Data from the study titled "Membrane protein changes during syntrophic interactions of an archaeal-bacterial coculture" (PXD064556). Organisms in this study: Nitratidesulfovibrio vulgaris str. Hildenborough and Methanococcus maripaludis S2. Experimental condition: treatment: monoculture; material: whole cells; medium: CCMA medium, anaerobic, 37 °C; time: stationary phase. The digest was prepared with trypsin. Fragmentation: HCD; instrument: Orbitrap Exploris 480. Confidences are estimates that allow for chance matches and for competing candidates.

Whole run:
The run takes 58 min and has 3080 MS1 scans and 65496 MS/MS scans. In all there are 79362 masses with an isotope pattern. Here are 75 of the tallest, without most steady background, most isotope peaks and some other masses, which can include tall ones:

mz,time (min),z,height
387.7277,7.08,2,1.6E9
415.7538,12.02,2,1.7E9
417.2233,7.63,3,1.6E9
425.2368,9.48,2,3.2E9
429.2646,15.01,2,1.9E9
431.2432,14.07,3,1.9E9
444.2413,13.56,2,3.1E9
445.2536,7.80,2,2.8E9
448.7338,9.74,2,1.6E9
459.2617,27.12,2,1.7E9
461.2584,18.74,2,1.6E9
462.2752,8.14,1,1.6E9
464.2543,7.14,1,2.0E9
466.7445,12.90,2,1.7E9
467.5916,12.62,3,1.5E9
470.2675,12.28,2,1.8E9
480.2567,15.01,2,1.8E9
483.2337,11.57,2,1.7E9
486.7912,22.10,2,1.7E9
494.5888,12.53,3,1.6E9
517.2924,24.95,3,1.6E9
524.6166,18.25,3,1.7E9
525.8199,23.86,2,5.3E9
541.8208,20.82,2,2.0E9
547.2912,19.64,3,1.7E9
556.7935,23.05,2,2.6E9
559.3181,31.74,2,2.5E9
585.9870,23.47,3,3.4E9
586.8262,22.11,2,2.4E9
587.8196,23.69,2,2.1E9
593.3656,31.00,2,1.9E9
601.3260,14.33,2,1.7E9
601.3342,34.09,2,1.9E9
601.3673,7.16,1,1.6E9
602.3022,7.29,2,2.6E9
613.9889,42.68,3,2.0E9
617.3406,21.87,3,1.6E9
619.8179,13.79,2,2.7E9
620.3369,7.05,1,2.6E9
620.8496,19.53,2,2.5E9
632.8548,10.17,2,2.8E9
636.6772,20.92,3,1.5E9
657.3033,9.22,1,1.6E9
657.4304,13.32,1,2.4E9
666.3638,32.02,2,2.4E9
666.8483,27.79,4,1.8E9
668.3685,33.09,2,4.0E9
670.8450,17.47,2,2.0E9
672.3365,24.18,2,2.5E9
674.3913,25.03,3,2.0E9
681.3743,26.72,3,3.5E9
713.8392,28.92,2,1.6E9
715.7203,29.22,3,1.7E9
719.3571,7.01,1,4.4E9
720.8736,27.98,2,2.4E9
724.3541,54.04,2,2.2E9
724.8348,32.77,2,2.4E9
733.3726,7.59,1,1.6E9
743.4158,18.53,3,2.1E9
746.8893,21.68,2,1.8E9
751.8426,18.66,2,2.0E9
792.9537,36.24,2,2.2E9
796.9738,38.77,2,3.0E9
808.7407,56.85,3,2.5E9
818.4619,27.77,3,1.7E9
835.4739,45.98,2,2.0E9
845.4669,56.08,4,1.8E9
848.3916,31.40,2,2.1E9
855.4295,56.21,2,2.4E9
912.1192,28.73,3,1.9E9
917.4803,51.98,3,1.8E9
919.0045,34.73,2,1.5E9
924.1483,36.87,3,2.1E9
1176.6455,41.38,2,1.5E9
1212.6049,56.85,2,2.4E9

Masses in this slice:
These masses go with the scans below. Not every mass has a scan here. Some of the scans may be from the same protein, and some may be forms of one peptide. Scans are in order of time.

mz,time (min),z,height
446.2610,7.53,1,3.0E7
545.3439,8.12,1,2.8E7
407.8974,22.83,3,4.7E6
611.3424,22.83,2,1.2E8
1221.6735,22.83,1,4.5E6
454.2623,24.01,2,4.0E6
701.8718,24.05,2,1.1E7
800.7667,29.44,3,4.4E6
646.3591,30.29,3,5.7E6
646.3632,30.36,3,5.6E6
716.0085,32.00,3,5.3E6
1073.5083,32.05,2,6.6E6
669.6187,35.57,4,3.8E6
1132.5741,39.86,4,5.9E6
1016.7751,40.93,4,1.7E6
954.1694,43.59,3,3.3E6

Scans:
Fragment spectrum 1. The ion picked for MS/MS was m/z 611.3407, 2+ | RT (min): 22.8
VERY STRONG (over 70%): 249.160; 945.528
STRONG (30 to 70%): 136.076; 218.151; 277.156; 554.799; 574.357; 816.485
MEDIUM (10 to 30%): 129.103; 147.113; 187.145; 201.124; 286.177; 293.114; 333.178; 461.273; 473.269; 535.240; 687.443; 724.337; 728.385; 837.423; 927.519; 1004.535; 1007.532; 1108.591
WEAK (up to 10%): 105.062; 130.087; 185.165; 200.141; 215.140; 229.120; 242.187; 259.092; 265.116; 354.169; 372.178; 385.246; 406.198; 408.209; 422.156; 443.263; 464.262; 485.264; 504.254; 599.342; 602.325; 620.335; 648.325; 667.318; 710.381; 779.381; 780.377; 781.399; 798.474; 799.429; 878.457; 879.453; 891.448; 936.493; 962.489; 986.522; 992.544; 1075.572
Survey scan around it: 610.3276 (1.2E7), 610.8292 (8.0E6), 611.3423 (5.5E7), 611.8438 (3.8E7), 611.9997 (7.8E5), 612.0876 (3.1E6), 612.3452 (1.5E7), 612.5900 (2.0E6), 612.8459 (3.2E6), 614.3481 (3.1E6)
Matched peaks:
y8: 945.528
a2: 249.160
imm. Y: 136.076
y2: 218.151
b2: 277.156
y9(2+): 554.799
y7: 816.485
y5: 574.357
y9: 1108.591
y6: 687.443
b8: 1004.535
y4: 461.273
y1-18: 129.103
b4: 535.240
y8-18: 927.519
y3: 333.178
y1: 147.113
y8(2+): 473.269
y2-17: 201.124
internal YE: 293.114
b3: 406.198
y8-18(2+): 464.262
internal EEI: 372.178
b5: 648.325
internal YEE: 422.156
internal EE: 259.092
y7-18: 798.474
internal LK: 242.187
internal EEIL: 485.264
y1-17: 130.087
a5: 620.335
y2-18: 200.141
b9: 1075.572
y4-18: 443.263
b8-18: 986.522
internal EEI-18: 354.169
Assignment: LYEEILKDAK, 99%
Source protein: Phosphoglycerate kinase (pgk, P62423)
Likely interfering peptide: TIAVIGYGSQGR/2 at m/z 611.34, with b2 215.140, b3 286.177, b4 385.246, y5 504.254, y6 667.318, y7 724.337, y8 837.423, y9 936.493, y10 1007.532

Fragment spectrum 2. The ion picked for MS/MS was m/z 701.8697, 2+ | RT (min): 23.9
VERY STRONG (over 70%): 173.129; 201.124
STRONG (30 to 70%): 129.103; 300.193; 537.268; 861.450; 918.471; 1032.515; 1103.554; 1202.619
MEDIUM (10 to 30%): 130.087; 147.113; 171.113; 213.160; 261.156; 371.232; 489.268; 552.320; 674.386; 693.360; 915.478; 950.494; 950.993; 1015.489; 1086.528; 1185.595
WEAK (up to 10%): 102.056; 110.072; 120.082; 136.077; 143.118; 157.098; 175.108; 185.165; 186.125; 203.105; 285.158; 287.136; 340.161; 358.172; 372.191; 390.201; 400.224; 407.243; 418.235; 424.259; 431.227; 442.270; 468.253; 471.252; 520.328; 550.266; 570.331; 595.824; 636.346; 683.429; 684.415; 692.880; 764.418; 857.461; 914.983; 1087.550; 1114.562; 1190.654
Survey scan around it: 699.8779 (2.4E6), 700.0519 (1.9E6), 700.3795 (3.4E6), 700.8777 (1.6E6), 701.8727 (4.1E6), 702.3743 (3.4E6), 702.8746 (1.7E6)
Matched peaks:
b2: 201.124
a2: 173.129
y9: 918.471
y11: 1103.554
y10: 1032.515
y8: 861.450
y1-18: 129.103
b3: 300.193
y4: 537.268
y12: 1202.619
y6: 693.360
y1: 147.113
y2: 261.156
y1-17: 130.087
y11-17: 1086.528
b4: 371.232
internal VA: 171.113
y12-17: 1185.595
y10-17: 1015.489
y8(2+): 431.227
y3: 390.201
internal VA-28: 143.118
imm. F: 120.082
internal ANGP: 340.161
y3-18: 372.191
imm. E: 102.056
internal GV: 157.098
internal VAN: 285.158
Assignment: TVVANGPAGVFENK, 99%
Source protein: Phosphoglycerate kinase (pgk, P62423)

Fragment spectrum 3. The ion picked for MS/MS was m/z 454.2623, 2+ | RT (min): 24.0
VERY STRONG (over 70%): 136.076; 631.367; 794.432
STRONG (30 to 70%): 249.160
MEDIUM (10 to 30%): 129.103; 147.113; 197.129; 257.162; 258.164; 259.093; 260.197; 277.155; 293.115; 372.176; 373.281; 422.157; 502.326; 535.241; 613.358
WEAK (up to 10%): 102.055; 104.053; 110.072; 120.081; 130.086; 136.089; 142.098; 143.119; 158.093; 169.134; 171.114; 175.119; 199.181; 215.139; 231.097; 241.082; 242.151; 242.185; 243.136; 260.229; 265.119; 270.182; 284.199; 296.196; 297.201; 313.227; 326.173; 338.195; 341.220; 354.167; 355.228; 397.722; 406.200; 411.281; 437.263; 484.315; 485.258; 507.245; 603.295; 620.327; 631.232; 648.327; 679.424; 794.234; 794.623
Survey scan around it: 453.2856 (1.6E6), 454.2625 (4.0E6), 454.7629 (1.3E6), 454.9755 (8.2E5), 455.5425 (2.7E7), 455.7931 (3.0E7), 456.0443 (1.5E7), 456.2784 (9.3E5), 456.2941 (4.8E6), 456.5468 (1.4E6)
Relative to scan 1, the neutral mass is about 314.16 Da lighter. The peaks in common include scan 1's b2, b3, b4, b5 and y1. Moved by the same mass: that scan's y5 to 260.197 (y2 here), y6 to 373.281 (y3 here), y7 to 502.326 (y4 here), y8 to 631.367 (y5 here), y9 to 794.432 (y6 here).
Matched peaks:
y6: 794.432
y5: 631.367
imm. Y: 136.076
a2: 249.160
y2: 260.197
internal YEE: 422.157
internal EEI: 372.176
b4: 535.241
y4: 502.326
internal EE: 259.093
y1: 147.113
y1-18: 129.103
y3: 373.281
y5-18: 613.358
internal YE: 293.115
b2: 277.155
y1-17: 130.086
internal EEIL: 485.258
a4: 507.245
internal EEI-18: 354.167
b5: 648.327
b3: 406.200
internal YE-28: 265.119
y4-18: 484.315
a5: 620.327
imm. E: 102.055
y2-18: 242.185
internal EE-28: 231.097
y6(2+): 397.722
internal EE-18: 241.082
internal EI-28: 215.139
internal EI: 243.136
Assignment: LYEEILK, 99%
Source protein: Phosphoglycerate kinase (pgk, P62423)

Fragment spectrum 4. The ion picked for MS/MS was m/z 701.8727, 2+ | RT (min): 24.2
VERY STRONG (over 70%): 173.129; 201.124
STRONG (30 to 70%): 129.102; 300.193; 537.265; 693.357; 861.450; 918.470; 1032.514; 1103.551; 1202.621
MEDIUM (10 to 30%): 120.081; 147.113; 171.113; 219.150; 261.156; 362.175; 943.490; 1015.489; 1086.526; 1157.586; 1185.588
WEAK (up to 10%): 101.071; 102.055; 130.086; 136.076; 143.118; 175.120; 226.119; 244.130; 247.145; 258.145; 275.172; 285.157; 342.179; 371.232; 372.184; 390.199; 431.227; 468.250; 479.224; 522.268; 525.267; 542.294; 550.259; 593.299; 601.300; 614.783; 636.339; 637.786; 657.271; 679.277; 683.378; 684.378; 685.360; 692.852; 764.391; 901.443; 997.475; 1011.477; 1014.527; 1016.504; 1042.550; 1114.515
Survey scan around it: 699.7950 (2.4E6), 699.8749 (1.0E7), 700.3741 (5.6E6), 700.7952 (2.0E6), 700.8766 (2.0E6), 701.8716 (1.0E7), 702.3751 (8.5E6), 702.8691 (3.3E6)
Same precursor as scan 2 and at about the same time. The peaks in common include scan 2's y4, y6, y8, y8(2+), y9, y10, y11 and y12.
Matched peaks:
b2: 201.124
a2: 173.129
y9: 918.470
y11: 1103.551
y10: 1032.514
y8: 861.450
b3: 300.193
y4: 537.265
y1-18: 129.102
y12: 1202.621
y6: 693.357
imm. F: 120.081
internal VF-28: 219.150
y11-17: 1086.526
y1: 147.113
y2: 261.156
y10-17: 1015.489
y12-17: 1185.588
internal VA: 171.113
b4: 371.232
y3: 390.199
y1-17: 130.086
y8(2+): 431.227
internal VA-28: 143.118
y12-17(2+): 593.299
y7: 764.391
internal VAN: 285.157
internal GPA: 226.119
internal VF: 247.145
y5: 636.339
imm. E: 102.055
b6: 542.294
y2-17: 244.130
b6-17: 525.267
internal PAGVFE: 601.300
y9-17: 901.443
internal VANG: 342.179
b5-17: 468.250
Assignment: TVVANGPAGVFENK, 99%
Source protein: Phosphoglycerate kinase (pgk, P62423)

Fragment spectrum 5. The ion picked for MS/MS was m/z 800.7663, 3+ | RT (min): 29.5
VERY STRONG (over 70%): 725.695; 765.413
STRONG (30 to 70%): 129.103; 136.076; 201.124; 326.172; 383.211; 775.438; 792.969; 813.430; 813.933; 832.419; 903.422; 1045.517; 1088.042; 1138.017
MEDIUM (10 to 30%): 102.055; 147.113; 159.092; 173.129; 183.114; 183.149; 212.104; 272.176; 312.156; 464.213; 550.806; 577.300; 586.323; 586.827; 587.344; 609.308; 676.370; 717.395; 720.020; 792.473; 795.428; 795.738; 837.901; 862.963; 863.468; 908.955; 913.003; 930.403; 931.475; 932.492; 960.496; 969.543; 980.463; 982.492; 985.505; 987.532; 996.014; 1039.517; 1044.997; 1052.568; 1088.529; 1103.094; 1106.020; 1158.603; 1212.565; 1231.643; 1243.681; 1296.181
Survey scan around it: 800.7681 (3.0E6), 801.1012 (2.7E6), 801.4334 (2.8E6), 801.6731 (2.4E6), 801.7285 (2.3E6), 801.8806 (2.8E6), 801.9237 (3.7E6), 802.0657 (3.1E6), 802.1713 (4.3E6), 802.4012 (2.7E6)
Matched peaks:
y1-18: 129.103
imm. Y: 136.076
b7: 775.438
y9: 1045.517
y7: 832.419
internal PID: 326.172
y15(2+): 813.430
imm. E: 102.055
b6: 676.370
y6: 717.395
y16(2+) M+1: 863.468
y10: 1158.603
b5: 577.300
b11(2+) M+1: 586.827
b11(2+): 586.323
y1: 147.113
b4: 464.213
b10(2+): 550.806
y8: 931.475
y16(2+): 862.963
Assignment: YGDKIVVPIDAALNVDGERVEK, 99%
Source protein: Phosphoglycerate kinase (pgk, P62423)

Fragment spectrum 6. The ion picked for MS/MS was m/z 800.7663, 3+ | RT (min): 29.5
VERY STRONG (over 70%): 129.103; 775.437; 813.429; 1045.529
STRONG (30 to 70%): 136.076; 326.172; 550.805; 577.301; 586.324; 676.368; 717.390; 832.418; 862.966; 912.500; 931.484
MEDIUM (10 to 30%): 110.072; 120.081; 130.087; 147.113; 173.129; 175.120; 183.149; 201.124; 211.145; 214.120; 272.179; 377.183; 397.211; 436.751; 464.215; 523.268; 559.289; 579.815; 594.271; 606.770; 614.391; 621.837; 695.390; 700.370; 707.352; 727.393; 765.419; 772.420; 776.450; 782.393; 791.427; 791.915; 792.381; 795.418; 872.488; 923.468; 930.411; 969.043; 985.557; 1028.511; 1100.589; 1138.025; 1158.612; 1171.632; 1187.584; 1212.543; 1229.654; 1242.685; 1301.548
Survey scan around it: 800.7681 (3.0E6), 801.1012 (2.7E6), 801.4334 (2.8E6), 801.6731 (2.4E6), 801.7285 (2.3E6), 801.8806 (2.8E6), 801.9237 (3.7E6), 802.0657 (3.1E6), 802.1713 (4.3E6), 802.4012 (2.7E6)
Same precursor as scan 5 and at about the same time. The peaks in common include scan 5's y1, y6, y7, y8, y9, y10, y15(2+) and y16(2+).
Matched peaks:
y15(2+): 813.429
b7: 775.437
y1-18: 129.103
y9: 1045.529
y7: 832.418
b10(2+): 550.805
imm. Y: 136.076
b11(2+): 586.324
internal PID: 326.172
y17(2+): 912.500
y6: 717.390
y8: 931.484
b6: 676.368
y16(2+): 862.966
b5: 577.301
y10: 1158.612
y1: 147.113
internal PI-28: 183.149
internal PI: 211.145
b4: 464.215
b12: 1242.685
y9(2+): 523.268
internal PIDA: 397.211
b12(2+): 621.837
y1-17: 130.087
y11: 1229.654
y18(2+): 969.043
b8(2+): 436.751
y10(2+): 579.815
b5-18: 559.289
internal NV: 214.120
y6-17: 700.370
b10: 1100.589
b8: 872.488
y9-17: 1028.511
b11: 1171.632
Assignment: YGDKIVVPIDAALNVDGERVEK, 99%
Source protein: Phosphoglycerate kinase (pgk, P62423)

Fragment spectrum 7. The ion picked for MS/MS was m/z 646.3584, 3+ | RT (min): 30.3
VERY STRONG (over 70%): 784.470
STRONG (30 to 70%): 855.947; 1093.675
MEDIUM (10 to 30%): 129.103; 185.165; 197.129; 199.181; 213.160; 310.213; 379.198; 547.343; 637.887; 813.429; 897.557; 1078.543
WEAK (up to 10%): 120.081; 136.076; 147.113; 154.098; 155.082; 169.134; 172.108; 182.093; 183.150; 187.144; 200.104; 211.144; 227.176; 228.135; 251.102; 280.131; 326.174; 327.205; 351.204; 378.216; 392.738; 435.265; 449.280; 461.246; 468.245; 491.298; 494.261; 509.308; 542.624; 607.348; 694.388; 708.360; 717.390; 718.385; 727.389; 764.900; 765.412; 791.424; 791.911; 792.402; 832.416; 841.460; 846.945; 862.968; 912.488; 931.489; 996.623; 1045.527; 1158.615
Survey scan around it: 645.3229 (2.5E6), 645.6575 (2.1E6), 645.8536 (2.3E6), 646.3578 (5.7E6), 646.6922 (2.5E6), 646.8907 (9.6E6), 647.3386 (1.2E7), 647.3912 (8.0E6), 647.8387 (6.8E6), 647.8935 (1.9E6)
Relative to scan 5, the neutral mass is about 463.22 Da lighter. Recurring here: that scan's y1, y6, y7, y8, y9, y10, y15(2+) and y16(2+).
Matched peaks:
a2: 185.165
b2: 213.160
y15(2+): 813.429
y1-18: 129.103
y13(2+): 708.360
y16(2+): 862.968
y15(3+): 542.624
y9: 1045.527
y6: 717.390
y10: 1158.615
y1: 147.113
y7: 832.416
y14(2+): 764.900
y8: 931.489
Assignment: IVVPIDAALNVDGERVEK, 90%
Source protein: Phosphoglycerate kinase (pgk, P62423)
Likely interfering peptide: QAPVIPLITGQR/2 at m/z 646.89, with b2 200.104, y4 461.246, b5 509.308, y7 784.470, y8 897.557, y9 996.623, y10 1093.675

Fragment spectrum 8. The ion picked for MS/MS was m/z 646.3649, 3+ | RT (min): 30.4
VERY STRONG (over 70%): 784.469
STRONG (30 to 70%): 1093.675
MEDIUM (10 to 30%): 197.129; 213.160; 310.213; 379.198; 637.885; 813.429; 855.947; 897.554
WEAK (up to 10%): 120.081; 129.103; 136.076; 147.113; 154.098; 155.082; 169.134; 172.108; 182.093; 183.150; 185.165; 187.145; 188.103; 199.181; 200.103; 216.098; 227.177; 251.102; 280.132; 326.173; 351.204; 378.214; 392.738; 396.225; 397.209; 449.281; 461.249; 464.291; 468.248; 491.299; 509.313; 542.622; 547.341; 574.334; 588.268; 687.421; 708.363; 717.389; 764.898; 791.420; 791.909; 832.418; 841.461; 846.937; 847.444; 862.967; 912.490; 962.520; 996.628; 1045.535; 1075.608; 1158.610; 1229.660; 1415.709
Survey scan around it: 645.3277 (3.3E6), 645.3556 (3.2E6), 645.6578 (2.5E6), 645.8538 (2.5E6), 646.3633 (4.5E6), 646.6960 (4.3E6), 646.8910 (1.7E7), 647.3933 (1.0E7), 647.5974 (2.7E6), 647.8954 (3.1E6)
Same precursor as scan 7 and at about the same time. Shared peaks include that scan's y7, y9, y10, y13(2+), y14(2+), y15(2+), y15(3+) and y16(2+).
Matched peaks:
y15(2+): 813.429
b2: 213.160
a2: 185.165
y1-18: 129.103
y9: 1045.535
y17(2+): 912.490
y15(3+): 542.622
y13(2+): 708.363
y16(2+): 862.967
y1: 147.113
y7: 832.418
y10: 1158.610
y6: 717.389
y13: 1415.709
y14(2+): 764.898
y11: 1229.660
Assignment: IVVPIDAALNVDGERVEK, 99%
Source protein: Phosphoglycerate kinase (pgk, P62423)
Likely interfering peptide: QAPVIPLITGQR/2 at m/z 646.89, with b2 200.103, b4 396.225, y4 461.249, y5 574.334, y7 784.469, y8 897.554, y9 996.628, y10 1093.675

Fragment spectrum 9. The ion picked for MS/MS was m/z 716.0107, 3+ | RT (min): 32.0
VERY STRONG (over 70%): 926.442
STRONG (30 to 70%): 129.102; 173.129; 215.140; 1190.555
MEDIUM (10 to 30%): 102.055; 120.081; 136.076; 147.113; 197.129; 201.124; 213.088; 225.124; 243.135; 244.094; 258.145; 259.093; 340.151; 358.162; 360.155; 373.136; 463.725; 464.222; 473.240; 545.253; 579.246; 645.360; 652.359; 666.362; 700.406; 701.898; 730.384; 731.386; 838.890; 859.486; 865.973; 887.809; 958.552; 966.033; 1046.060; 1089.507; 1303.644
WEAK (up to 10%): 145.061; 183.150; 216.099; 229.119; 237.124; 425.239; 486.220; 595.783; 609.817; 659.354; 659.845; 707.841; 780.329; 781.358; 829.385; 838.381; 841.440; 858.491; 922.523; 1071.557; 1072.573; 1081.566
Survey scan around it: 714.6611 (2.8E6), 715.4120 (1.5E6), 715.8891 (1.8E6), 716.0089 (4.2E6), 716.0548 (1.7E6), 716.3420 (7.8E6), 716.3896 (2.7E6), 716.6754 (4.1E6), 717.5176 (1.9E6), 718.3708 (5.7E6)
Matched peaks:
y8: 926.442
a2: 215.140
y1-18: 129.102
y10: 1190.555
internal LD-28: 201.124
y9: 1089.507
y4: 464.222
y8(2+): 463.725
b3-18: 340.151
imm. Y: 136.076
internal NEE: 373.136
internal NE: 244.094
b2-18: 225.124
a1: 102.055
b3: 358.162
y11: 1303.644
internal EE: 259.093
y9(2+): 545.253
y1: 147.113
y2-18: 258.145
y14(2+) M+1: 838.890
y5: 579.246
b2: 243.135
internal LD: 229.119
internal LNEE: 486.220
y13(2+): 781.358
y14(2+): 838.381
y12-18(2+): 707.841
y7: 829.385
internal NE-28: 216.099
y10(2+): 595.783
Assignment: ELDLNEEITYPIHDMGEK, 99%
Source protein: Phosphoglycerate kinase (pgk, P62423)

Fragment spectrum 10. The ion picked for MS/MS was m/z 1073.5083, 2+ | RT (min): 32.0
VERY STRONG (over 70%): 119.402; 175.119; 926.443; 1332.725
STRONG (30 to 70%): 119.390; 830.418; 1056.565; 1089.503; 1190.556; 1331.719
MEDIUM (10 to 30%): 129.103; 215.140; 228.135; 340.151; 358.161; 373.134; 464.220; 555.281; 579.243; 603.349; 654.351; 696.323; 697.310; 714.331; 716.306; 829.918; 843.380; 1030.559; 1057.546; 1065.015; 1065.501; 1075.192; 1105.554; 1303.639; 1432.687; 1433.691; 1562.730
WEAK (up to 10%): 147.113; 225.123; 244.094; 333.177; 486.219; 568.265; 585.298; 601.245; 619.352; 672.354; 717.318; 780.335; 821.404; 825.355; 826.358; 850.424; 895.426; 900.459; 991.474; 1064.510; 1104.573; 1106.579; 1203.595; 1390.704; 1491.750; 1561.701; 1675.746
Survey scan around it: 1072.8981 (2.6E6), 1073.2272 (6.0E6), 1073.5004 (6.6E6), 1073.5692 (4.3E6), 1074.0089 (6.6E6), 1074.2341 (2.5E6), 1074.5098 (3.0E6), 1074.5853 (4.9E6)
The same neutral mass as scan 9, in a different charge state and at about the same time. Recurring here: scan 9's b3, y1, y4, y5, y8, y9, y10 and y11.
Matched peaks:
y8: 926.443
y10: 1190.556
y9: 1089.503
y6: 716.306
b3: 358.161
b3-18: 340.151
y11: 1303.639
p-18(2+) M+1: 1065.015
y4: 464.220
y5: 579.243
y12 M+1: 1433.691
y12: 1432.687
b6-17: 697.310
b6: 714.331
b7: 843.380
b6-18: 696.323
internal NEE: 373.134
a2: 215.140
y1-18: 129.103
p-18(2+): 1064.510
b7-17: 826.358
y14: 1675.746
y13: 1561.701
y3: 333.177
y1: 147.113
b2-18: 225.123
internal LNEE: 486.219
b5-17: 568.265
b7-18: 825.355
b5: 585.298
Assignment: ELDLNEEITYPIHDMGEK, 99%
Source protein: Phosphoglycerate kinase (pgk, P62423)

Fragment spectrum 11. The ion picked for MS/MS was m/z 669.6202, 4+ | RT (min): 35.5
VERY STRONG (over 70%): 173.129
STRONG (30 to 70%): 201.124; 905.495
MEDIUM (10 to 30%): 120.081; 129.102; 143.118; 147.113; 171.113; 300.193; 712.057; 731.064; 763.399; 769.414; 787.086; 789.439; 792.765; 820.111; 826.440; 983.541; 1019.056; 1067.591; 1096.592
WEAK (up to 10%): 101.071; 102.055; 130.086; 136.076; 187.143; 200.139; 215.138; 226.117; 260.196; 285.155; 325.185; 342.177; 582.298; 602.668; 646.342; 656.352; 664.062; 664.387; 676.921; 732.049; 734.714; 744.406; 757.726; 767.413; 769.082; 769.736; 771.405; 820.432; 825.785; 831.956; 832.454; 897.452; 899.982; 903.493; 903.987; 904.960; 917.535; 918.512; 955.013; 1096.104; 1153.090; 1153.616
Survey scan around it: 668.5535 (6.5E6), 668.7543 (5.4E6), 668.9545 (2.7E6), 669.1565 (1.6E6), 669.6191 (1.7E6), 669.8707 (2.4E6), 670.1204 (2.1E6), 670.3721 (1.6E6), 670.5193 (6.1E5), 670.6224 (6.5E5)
Compared with scan 4, the neutral mass is about 1272.72 Da heavier. Recurring here: that scan's b2, b3 and y1. Shifted by that mass, divided by the ion's charge: scan 4's y8(2+) to 1067.591 (y19(2+) here).
Matched peaks:
a2: 173.129
b2: 201.124
y15(2+): 905.495
y1-18: 129.102
y20(3+): 731.064
y19(3+): 712.057
y21(3+) M+1: 769.414
y17(2+): 983.541
imm. F: 120.081
y7: 789.439
y19(2+): 1067.591
y1: 147.113
internal VA-28: 143.118
internal VA: 171.113
y22(3+): 792.765
b3: 300.193
y18(2+): 1019.056
y20(2+): 1096.104
y23(3+): 825.785
y8: 917.535
y16(2+): 955.013
y21(3+): 769.082
y14(2+) M+1: 832.454
y14(2+): 831.956
y1-17: 130.086
y3(2+): 187.143
imm. E: 102.055
b9: 767.413
y2: 260.196
internal VANG: 342.177
internal VAN: 285.155
internal GPA: 226.117
Assignment: TVVANGPAGVFENKNFLKGTEELLK, 99%
Source protein: Phosphoglycerate kinase (pgk, P62423)

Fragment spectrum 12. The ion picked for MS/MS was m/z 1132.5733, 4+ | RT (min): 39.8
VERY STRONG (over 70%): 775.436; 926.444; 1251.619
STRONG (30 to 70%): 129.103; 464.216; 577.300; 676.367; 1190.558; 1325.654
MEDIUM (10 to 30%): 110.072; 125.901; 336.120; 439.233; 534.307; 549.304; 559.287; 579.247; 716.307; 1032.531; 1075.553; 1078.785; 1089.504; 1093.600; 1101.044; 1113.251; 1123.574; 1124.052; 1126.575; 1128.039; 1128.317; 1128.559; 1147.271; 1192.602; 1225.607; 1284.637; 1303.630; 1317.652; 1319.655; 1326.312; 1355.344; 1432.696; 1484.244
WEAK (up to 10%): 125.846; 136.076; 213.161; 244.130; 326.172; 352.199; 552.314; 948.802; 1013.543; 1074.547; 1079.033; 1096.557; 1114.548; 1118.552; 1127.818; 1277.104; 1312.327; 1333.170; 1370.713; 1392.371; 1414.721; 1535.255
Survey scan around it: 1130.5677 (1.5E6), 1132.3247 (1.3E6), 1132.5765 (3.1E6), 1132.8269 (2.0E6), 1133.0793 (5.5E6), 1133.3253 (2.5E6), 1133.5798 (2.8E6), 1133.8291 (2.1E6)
Against scan 5, this peptide measures about 2126.99 Da heavier. Shared peaks include that scan's b4, b5, b6 and b7.
Matched peaks:
b7: 775.436
y21(2+): 1251.619
y8: 926.444
b5: 577.300
b4: 464.216
b6: 676.367
y10: 1190.558
y1-18: 129.103
y9: 1089.504
y19-18(2+): 1128.559
y34(3+): 1284.637
p-17(4+): 1128.317
y35(3+): 1317.652
y11: 1303.630
y6: 716.307
b29(3+): 1075.553
b5-18: 559.287
b36(3+): 1355.344
b30(3+): 1113.251
imm. H: 110.072
y12: 1432.696
a5: 549.304
y5: 579.247
b28(3+): 1032.531
b3: 336.120
y24(3+): 948.802
internal IV: 213.161
internal DK: 244.130
imm. Y: 136.076
internal PID: 326.172
b19(2+): 1013.543
Assignment: YGDKIVVPIDAALNVDGERVEKELDLNEEITYPIHDMGEK, 90%
Source protein: Phosphoglycerate kinase (pgk, P62423)

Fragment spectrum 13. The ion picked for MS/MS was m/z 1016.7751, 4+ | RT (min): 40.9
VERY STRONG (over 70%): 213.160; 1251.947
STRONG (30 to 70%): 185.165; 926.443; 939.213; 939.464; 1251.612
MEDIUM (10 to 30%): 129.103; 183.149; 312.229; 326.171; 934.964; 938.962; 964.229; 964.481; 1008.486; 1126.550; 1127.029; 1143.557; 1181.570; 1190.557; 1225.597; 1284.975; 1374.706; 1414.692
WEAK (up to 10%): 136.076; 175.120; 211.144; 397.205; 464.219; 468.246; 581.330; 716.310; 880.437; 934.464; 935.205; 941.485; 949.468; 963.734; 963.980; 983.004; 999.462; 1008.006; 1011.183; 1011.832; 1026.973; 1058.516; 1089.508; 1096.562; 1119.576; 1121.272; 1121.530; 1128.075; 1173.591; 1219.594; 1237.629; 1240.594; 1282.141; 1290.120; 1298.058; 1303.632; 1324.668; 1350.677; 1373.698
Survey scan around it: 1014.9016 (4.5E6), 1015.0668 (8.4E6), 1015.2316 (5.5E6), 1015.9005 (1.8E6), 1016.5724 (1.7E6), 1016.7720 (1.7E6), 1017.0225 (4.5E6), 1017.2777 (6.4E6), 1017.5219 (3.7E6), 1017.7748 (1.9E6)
Against scan 12, the neutral mass is about 463.19 Da lighter. Shared peaks include that scan's y6, y8, y9, y10, y11 and y21(2+).
Matched peaks:
b2: 213.160
y33(4+) M+2: 939.464
y33(4+) M+1: 939.213
y21(2+): 1251.612
a2: 185.165
y8: 926.443
y34(4+) M+2: 964.229
y1-18: 129.103
b3: 312.229
y10: 1190.557
y34(4+) M+3: 964.481
y33(4+): 938.962
internal PID: 326.171
y31(3+): 1181.570
y34(4+) M+1: 963.980
imm. Y: 136.076
internal PIDAA: 468.246
y9: 1089.508
y34(4+): 963.734
y4: 464.219
internal PIDAAL: 581.330
y6: 716.310
y11: 1303.632
Assignment: IVVPIDAALNVDGERVEKELDLNEEITYPIHDMGEK, 90%
Source protein: Phosphoglycerate kinase (pgk, P62423)

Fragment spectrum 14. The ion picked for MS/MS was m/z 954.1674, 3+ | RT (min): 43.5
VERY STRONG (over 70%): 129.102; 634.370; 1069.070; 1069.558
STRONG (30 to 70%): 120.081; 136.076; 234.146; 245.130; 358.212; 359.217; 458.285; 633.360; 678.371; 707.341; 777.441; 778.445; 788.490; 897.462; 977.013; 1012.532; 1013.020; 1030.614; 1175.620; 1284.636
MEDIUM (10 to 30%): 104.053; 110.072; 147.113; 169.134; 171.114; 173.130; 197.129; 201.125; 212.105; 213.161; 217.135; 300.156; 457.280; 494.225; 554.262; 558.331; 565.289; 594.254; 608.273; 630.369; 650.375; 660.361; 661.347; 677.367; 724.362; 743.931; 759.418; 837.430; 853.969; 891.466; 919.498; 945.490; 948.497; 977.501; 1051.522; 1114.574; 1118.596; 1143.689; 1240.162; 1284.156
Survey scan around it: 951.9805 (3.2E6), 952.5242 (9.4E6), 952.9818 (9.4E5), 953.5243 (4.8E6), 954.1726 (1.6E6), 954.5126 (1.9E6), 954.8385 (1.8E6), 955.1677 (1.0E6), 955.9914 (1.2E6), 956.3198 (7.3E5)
Matched peaks:
y1-18: 129.102
y19(2+): 1069.070
y18(2+): 1012.532
y9: 1030.614
imm. Y: 136.076
y24(3+): 897.462
y21(2+): 1175.620
y2: 234.146
b7-17: 707.341
y17(2+): 977.013
y7: 788.490
y20(2+): 1118.596
y10: 1143.689
y13(2+): 743.931
b7: 724.362
b6-17: 608.273
b2: 171.114
b8: 837.430
internal PNENV: 554.262
p-17(3+): 948.497
b5-17: 494.225
y16(2+): 919.498
internal IAD: 300.156
b9-17: 891.466
y22(2+): 1240.162
y15(2+): 853.969
y1: 147.113
imm. M: 104.053
Assignment: IGPNENVIADMGYTNQIEIAKELISK, 99%
Source protein: Phosphoglycerate kinase (pgk, P62423)

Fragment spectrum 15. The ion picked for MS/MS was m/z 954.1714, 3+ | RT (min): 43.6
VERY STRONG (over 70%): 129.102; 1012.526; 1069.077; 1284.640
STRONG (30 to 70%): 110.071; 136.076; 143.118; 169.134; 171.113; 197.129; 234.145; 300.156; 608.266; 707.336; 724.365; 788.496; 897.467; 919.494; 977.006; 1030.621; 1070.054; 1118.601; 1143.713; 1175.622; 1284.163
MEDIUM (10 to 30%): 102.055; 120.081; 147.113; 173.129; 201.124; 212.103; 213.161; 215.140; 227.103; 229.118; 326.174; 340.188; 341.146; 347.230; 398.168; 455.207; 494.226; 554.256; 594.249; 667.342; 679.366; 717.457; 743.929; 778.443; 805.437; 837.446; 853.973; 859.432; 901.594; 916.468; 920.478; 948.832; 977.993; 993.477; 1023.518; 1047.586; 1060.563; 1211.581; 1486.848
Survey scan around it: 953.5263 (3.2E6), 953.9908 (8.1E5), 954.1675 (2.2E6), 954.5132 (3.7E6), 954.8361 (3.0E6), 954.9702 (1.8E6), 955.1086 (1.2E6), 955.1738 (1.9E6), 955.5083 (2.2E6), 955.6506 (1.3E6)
The same precursor as scan 14 and at about the same time. Shared peaks include scan 14's y15(2+), y16(2+), y17(2+), y18(2+), y19(2+), y20(2+), y21(2+) and y24(3+).
Matched peaks:
y1-18: 129.102
y19(2+): 1069.077
y18(2+): 1012.526
y9: 1030.621
imm. Y: 136.076
y2: 234.145
b7-17: 707.336
internal IAD: 300.156
y17(2+): 977.006
y24(3+): 897.467
y21(2+): 1175.622
b7: 724.365
y7: 788.496
y20(2+): 1118.601
y10: 1143.713
a2: 143.118
y16(2+): 919.494
b2: 171.113
b6-17: 608.266
b8: 837.446
b10: 1023.518
internal IS-28: 173.129
internal IS: 201.124
internal GPNE: 398.168
internal PN: 212.103
y1: 147.113
internal PNE: 341.146
y15(2+): 853.973
internal PNENV: 554.256
imm. E: 102.055
y6: 717.457
y25(3+): 916.468
b5-17: 494.226
y3: 347.230
y13(2+): 743.929
y13: 1486.848
internal PNENVI: 667.342
b12: 1211.581
internal VI: 213.161
y19-17(2+): 1060.563
Assignment: IGPNENVIADMGYTNQIEIAKELISK, 99%
Source protein: Phosphoglycerate kinase (pgk, P62423)

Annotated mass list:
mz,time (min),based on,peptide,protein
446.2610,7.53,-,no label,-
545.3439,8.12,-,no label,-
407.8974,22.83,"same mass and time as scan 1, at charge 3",LYEEILKDAK,pgk
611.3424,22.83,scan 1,LYEEILKDAK,pgk
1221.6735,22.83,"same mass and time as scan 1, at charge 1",LYEEILKDAK,pgk
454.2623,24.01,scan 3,LYEEILK,pgk
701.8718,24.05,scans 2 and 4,TVVANGPAGVFENK,pgk
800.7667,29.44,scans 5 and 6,YGDKIVVPIDAALNVDGERVEK,pgk
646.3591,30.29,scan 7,IVVPIDAALNVDGERVEK,pgk
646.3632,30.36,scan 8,IVVPIDAALNVDGERVEK,pgk
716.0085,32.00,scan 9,ELDLNEEITYPIHDMGEK,pgk
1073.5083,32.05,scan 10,ELDLNEEITYPIHDMGEK,pgk
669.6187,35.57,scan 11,TVVANGPAGVFENKNFLKGTEELLK,pgk
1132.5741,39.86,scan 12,YGDKIVVPIDAALNVDGERVEKELDLNEEITYPIHDMGEK,pgk
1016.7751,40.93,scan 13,IVVPIDAALNVDGERVEKELDLNEEITYPIHDMGEK,pgk
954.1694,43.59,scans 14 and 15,IGPNENVIADMGYTNQIEIAKELISK,pgk

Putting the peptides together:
- Scans 1, 2, 3, 4, 5, 6, 7, 8, 9, 10, 11, 12, 13, 14 and 15: 10 peptides of Phosphoglycerate kinase (pgk, P62423). These scans cover residues 248-313 and 317-351 of its 414 residues.